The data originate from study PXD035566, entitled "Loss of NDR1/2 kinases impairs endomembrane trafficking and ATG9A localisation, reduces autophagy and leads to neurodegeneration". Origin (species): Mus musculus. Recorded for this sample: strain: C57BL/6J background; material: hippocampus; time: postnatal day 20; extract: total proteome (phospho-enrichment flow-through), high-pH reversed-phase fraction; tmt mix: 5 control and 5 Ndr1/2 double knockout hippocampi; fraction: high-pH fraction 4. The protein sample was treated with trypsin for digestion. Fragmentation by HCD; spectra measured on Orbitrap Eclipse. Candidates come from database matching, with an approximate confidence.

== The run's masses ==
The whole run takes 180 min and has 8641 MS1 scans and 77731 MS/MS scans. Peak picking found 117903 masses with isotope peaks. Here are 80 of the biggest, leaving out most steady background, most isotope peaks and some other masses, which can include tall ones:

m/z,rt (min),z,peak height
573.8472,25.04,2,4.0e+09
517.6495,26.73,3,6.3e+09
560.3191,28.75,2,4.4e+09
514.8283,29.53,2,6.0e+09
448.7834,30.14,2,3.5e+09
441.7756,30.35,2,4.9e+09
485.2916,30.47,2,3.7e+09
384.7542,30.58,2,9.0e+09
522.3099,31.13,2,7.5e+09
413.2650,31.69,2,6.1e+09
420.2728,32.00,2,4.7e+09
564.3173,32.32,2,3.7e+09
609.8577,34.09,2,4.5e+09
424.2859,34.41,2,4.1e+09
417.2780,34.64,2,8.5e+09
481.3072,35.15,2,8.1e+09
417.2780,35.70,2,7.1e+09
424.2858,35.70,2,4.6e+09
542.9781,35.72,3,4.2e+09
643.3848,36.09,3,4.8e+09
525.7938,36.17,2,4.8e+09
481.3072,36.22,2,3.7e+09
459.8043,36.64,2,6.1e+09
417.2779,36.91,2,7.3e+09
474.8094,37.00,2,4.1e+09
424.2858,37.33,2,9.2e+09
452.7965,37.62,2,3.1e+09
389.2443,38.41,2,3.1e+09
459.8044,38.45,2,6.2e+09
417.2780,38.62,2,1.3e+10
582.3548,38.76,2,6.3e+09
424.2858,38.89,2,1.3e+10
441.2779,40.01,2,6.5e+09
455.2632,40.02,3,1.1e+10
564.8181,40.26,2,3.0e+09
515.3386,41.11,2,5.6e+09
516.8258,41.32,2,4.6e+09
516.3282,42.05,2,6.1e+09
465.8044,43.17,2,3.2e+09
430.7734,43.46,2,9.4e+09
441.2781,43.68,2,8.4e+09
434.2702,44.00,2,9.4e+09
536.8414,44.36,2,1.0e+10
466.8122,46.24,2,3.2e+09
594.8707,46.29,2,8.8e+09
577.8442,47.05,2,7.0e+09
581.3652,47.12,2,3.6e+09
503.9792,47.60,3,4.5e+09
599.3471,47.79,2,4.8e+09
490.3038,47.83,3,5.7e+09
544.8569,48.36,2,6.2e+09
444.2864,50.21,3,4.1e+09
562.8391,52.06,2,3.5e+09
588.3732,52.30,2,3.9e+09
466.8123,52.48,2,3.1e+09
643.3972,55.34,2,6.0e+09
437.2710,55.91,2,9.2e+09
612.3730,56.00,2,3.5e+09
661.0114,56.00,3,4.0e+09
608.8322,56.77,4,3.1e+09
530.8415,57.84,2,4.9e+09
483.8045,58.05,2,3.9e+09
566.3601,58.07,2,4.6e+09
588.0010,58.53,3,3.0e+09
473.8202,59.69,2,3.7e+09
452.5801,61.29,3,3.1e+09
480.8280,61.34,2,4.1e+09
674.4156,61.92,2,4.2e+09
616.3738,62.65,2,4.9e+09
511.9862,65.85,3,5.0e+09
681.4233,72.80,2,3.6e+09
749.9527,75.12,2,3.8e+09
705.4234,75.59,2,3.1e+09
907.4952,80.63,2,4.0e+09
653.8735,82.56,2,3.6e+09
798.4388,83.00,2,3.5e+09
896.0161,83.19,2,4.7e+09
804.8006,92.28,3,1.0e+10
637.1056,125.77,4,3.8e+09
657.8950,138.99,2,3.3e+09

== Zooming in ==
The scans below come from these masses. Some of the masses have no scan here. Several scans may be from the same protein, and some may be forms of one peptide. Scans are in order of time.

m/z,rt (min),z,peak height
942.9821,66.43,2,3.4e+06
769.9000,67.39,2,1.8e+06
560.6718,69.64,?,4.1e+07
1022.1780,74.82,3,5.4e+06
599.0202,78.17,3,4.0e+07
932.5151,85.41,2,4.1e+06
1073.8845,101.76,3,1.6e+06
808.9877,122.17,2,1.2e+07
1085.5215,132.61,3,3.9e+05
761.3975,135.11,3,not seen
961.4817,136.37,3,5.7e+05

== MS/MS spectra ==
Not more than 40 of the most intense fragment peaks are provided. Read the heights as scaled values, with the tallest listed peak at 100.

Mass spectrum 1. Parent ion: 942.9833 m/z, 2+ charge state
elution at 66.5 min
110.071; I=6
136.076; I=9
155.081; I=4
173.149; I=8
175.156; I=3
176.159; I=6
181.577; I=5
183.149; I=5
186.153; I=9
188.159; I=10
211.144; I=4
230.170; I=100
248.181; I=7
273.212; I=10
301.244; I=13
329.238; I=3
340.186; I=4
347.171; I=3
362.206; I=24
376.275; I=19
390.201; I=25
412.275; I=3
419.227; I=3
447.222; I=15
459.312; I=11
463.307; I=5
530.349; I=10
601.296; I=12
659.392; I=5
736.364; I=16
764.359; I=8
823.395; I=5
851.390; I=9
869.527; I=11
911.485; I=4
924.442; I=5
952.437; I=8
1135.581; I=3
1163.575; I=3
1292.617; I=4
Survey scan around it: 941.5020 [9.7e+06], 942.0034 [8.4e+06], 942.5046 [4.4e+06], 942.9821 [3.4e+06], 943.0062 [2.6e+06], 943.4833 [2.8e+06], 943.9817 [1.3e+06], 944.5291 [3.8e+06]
Peak assignments: y1 at 376.275; b1 at 390.201; b2 at 447.222; b4 at 601.296; b5 at 764.359; b6 at 851.390; b7 at 952.437; y2-CH4SO at 459.312; y3-CH4SO at 530.349; y4-CH4SO at 659.392; y6-CH4SO at 869.527; a1 at 362.206; a2 at 419.227; a5 at 736.364; a6 at 823.395; a7 at 924.442; PLE internal at 340.186; imm. Y at 136.076; tag ion at 230.170
Rank 1: [TMT6plex]-C[Carbamidomethyl]GPGYSTPLEAM[Oxidation]K[TMT6plex]
Conf.: almost certain

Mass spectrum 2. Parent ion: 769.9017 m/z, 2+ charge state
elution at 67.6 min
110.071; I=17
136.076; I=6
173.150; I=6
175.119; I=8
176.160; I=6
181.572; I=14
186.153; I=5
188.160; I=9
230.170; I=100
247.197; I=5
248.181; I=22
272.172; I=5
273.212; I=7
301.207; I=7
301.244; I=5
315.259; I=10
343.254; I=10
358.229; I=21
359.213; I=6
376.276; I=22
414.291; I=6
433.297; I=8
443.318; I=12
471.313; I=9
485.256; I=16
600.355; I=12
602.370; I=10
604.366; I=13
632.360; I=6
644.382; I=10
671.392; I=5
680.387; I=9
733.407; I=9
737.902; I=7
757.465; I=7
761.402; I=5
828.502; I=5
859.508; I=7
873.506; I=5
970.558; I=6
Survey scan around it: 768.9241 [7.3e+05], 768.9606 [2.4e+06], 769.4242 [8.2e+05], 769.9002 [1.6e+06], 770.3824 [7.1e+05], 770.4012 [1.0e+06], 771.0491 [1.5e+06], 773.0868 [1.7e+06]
Peak assignments: y1 at 376.276; y2 at 433.297; y6 at 859.508; b3-CH4SO at 485.256; p-CH4SO²⁺ at 737.902; p-NH3²⁺ at 761.402; tag ion at 230.170
Rank 1: [TMT6plex]-M[Oxidation]GDMPELSGK[TMT6plex]
Conf.: about even
Runners-up: [TMT6plex]-MGDM[Oxidation]PELSGK[TMT6plex] (about even)

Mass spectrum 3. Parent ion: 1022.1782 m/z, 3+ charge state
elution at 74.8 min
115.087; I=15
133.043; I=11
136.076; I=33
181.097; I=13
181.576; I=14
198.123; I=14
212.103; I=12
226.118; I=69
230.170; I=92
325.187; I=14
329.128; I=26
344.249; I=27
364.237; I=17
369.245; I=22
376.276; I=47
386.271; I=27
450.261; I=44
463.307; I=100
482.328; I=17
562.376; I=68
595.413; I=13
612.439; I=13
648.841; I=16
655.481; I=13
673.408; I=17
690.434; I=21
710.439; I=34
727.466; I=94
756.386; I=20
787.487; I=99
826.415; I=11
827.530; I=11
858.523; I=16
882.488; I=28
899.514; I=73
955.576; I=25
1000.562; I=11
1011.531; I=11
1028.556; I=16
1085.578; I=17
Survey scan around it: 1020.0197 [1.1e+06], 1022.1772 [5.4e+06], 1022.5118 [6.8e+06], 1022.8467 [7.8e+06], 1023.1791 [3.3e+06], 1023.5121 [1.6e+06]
Peak assignments: y1 at 376.276; y2 at 463.307; y3 at 562.376; y4 at 690.434; y5 at 787.487; y6 at 858.523; y7 at 955.576; b1 at 386.271; b3 at 612.439; b4 at 727.466; b4²⁺ at 364.237; b6 at 899.514; b6²⁺ at 450.261; b7 at 1028.556; b8 at 1085.578; b10²⁺ at 648.841; b13²⁺ at 756.386; y4-NH3 at 673.408; b2-NH3 at 482.328; b3-NH3 at 595.413; b4-NH3 at 710.439; b6-NH3 at 882.488; b7-NH3 at 1011.531; a7 at 1000.562; PQ-CO internal at 198.123; PN internal at 212.103; PQ internal at 226.118; PQV internal at 325.187; C[Carbamidomethyl]PA internal at 329.128; imm. C(cam) at 133.043; imm. Y at 136.076; tag ion at 230.170
Rank 1: [TMT6plex]-RLLDGDEGPNTGGM[Oxidation]GAYC[Carbamidomethyl]PAPQVSK[TMT6plex]
Conf.: almost certain

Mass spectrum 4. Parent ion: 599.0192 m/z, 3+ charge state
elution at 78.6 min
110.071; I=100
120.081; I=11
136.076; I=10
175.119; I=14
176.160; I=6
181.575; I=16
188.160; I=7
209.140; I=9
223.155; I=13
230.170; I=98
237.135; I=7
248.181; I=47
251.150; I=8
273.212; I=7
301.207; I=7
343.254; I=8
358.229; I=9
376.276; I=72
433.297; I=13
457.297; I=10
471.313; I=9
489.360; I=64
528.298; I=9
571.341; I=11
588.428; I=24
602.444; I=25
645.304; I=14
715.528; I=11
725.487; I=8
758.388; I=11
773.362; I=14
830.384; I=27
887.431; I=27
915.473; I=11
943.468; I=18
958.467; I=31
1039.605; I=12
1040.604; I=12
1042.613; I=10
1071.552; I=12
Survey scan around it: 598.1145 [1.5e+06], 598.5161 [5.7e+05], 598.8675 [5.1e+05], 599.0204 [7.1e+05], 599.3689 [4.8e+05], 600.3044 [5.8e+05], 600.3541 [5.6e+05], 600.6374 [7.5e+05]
Peak assignments: y1 at 376.276; y2 at 489.360; y3 at 602.444; y4 at 715.528; b1 at 301.207; b5 at 773.362; b6 at 830.384; b7 at 943.468; a1 at 273.212; a7 at 915.473; IH-CO internal at 223.155; IH internal at 251.150; imm. H at 110.071; tag ion at 230.170
Rank 1: [TMT6plex]-AENNDGIHIILK[TMT6plex]
Conf.: almost certain

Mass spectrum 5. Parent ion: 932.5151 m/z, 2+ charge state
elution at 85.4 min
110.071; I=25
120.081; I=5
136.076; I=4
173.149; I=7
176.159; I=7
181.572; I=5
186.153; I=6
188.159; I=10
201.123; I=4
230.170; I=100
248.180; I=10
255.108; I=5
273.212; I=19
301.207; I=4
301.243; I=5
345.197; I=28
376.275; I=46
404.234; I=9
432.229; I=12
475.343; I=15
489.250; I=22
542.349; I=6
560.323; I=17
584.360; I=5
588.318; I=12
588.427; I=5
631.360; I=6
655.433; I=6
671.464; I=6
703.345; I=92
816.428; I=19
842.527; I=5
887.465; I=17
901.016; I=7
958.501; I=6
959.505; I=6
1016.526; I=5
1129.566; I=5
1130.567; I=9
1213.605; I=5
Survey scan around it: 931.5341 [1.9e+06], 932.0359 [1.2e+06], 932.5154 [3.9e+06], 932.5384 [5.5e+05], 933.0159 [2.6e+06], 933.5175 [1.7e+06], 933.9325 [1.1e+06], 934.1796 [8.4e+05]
Peak assignments: y1 at 376.275; y2 at 475.343; y3 at 588.427; b1 at 345.197; b2 at 432.229; b3 at 489.250; b4 at 588.318; b5 at 703.345; b6 at 816.428; b7 at 887.465; b8 at 958.501; b10 at 1129.566; y4-CH4SO at 671.464; y6-CH4SO at 842.527; a2 at 404.234; a4 at 560.323; tag ion at 230.170; b8 isotope at 959.505
Rank 1: [TMT6plex]-DSGVDIAAGNM[Oxidation]LVK[TMT6plex]
Conf.: almost certain

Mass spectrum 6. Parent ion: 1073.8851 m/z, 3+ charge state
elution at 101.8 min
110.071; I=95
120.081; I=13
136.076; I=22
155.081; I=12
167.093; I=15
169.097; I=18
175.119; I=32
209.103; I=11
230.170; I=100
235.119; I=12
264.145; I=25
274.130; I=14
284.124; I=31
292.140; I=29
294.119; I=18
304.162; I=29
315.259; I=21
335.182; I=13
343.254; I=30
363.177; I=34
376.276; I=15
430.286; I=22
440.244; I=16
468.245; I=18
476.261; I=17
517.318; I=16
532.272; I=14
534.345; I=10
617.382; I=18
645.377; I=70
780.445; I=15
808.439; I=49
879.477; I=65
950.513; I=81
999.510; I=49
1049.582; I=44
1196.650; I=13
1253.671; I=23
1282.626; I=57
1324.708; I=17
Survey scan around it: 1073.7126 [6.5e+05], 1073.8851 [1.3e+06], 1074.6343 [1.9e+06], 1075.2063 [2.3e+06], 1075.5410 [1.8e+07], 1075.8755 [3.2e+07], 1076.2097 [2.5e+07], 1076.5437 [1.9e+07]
Peak assignments: none
Rank 1: unknown

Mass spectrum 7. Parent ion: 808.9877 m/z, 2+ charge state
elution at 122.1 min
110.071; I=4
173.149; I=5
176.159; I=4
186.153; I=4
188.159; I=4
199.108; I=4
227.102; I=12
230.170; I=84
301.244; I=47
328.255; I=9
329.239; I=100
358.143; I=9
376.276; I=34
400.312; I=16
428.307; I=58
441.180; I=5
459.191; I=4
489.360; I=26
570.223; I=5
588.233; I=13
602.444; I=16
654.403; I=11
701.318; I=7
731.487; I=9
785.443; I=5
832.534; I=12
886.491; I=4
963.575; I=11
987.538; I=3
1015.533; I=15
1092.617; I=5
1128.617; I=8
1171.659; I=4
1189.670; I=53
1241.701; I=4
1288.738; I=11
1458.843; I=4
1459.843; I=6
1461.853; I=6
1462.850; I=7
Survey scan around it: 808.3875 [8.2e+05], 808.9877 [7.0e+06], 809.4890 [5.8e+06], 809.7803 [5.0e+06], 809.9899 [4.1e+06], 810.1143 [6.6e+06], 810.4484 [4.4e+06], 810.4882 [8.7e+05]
Peak assignments: y1 at 376.276; y2 at 489.360; y3 at 602.444; y4 at 731.487; y5 at 832.534; y6 at 963.575; y7 at 1092.617; y8 at 1189.670; y9 at 1288.738; b1 at 329.239; b2 at 428.307; b4 at 654.403; b5 at 785.443; b6 at 886.491; b7 at 1015.533; b8 at 1128.617; b9 at 1241.701; y8-H2O at 1171.659; a1 at 301.244; a2 at 400.312; a7 at 987.538; PE-CO internal at 199.108; PE internal at 227.102; PEM internal at 358.143; PEMT internal at 459.191; PEMTE internal at 588.233; PEMTEI internal at 701.318; tag ion at 230.170
Rank 1: [TMT6plex]-VVPEMTEILK[TMT6plex]
Conf.: almost certain

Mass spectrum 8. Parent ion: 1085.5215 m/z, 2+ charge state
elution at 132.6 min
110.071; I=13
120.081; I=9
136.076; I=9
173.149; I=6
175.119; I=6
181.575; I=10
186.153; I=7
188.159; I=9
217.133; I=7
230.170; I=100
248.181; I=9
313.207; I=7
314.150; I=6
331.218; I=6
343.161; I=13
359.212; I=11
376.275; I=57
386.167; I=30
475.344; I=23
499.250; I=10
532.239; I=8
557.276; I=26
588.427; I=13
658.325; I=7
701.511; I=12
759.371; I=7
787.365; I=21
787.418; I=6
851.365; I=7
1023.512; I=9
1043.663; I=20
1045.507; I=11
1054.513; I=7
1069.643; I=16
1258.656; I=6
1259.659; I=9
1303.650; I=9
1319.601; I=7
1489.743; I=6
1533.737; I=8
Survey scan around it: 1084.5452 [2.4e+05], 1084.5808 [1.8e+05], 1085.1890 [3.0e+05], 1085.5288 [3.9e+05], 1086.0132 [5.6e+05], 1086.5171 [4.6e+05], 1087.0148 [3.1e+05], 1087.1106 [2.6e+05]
Peak assignments: none
Rank 1: unidentified

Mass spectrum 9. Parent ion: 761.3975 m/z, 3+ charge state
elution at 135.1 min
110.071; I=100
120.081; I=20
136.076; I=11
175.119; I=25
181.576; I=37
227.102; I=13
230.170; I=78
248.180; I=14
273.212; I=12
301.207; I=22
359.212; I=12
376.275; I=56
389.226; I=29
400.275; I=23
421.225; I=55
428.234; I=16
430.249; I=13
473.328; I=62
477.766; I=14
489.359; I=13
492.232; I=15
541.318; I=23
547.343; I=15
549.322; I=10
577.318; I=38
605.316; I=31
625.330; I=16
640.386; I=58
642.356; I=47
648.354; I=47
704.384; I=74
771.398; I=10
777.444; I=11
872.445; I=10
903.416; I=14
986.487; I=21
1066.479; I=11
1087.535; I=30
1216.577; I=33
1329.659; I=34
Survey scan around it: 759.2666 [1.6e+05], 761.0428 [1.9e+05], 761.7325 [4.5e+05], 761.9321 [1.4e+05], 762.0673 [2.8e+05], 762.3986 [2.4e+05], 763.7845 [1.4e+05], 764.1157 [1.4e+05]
Peak assignments: none
Rank 1: unknown

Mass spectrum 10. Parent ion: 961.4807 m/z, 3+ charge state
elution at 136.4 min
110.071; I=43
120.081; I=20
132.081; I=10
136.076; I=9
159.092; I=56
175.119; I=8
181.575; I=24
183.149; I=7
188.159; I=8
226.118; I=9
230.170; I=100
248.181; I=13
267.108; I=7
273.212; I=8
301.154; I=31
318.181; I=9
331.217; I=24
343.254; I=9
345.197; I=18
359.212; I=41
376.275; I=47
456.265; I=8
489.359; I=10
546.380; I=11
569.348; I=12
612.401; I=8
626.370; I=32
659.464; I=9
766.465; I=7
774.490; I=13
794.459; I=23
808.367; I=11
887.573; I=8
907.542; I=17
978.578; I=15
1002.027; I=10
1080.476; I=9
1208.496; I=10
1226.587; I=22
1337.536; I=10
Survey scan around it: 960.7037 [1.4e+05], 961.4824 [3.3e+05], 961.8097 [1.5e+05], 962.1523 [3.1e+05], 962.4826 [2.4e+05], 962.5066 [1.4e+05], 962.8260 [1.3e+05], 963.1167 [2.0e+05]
Peak assignments: y2 at 318.181; b1 at 359.212; b2 at 456.265; b3 at 569.348; b4 at 626.370; b6 at 794.459; b7 at 907.542; b8 at 978.578; b17²⁺ at 1002.027; b21²⁺ at 1226.587; a1 at 331.217; a6 at 766.465; GPA internal at 226.118; HE internal at 267.108; imm. H at 110.071; imm. Y at 136.076; imm. W at 159.092; tag ion at 230.170
Rank 1: [TMT6plex]-EPLGPALAHELRYPGGDC[Carbamidomethyl]SSDIWI
Conf.: highly likely

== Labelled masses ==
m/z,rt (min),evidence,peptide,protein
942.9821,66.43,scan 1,[TMT6plex]-C[Carbamidomethyl]GPGYSTPLEAM[Oxidation]K[TMT6plex],Selenbp1
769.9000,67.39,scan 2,[TMT6plex]-M[Oxidation]GDMPELSGK[TMT6plex] (site uncertain),Ubp1
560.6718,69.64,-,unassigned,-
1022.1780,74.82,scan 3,[TMT6plex]-RLLDGDEGPNTGGM[Oxidation]GAYC[Carbamidomethyl]PAPQVSK[TMT6plex],Gart
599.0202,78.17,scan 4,[TMT6plex]-AENNDGIHIILK[TMT6plex],Ubp1
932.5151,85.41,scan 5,[TMT6plex]-DSGVDIAAGNM[Oxidation]LVK[TMT6plex],Gart
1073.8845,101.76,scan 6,unassigned,-
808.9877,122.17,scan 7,[TMT6plex]-VVPEMTEILK[TMT6plex],Etfa
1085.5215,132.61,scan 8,unassigned,-
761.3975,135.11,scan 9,unassigned,-
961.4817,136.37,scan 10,[TMT6plex]-EPLGPALAHELRYPGGDC[Carbamidomethyl]SSDIWI,Selenbp1 (or a close relative)

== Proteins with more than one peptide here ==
- Scans 1 and 10: 2 peptides of Methanethiol oxidase (Selenbp1, P17563). These scans cover residues 8-20 and 449-472 of its 472 residues. 1 of the peptides could also come from a close relative.
- Scans 2 and 4: 2 peptides of Upstream-binding protein 1 (Ubp1, Q811S7). These scans cover residues 102-111 and 529-540 of its 540 residues.
- Scans 3 and 5: 2 peptides of Trifunctional purine biosynthetic protein adenosine-3 (Gart, Q64737). These scans cover residues 220-244 and 439-452 of its 1010 residues.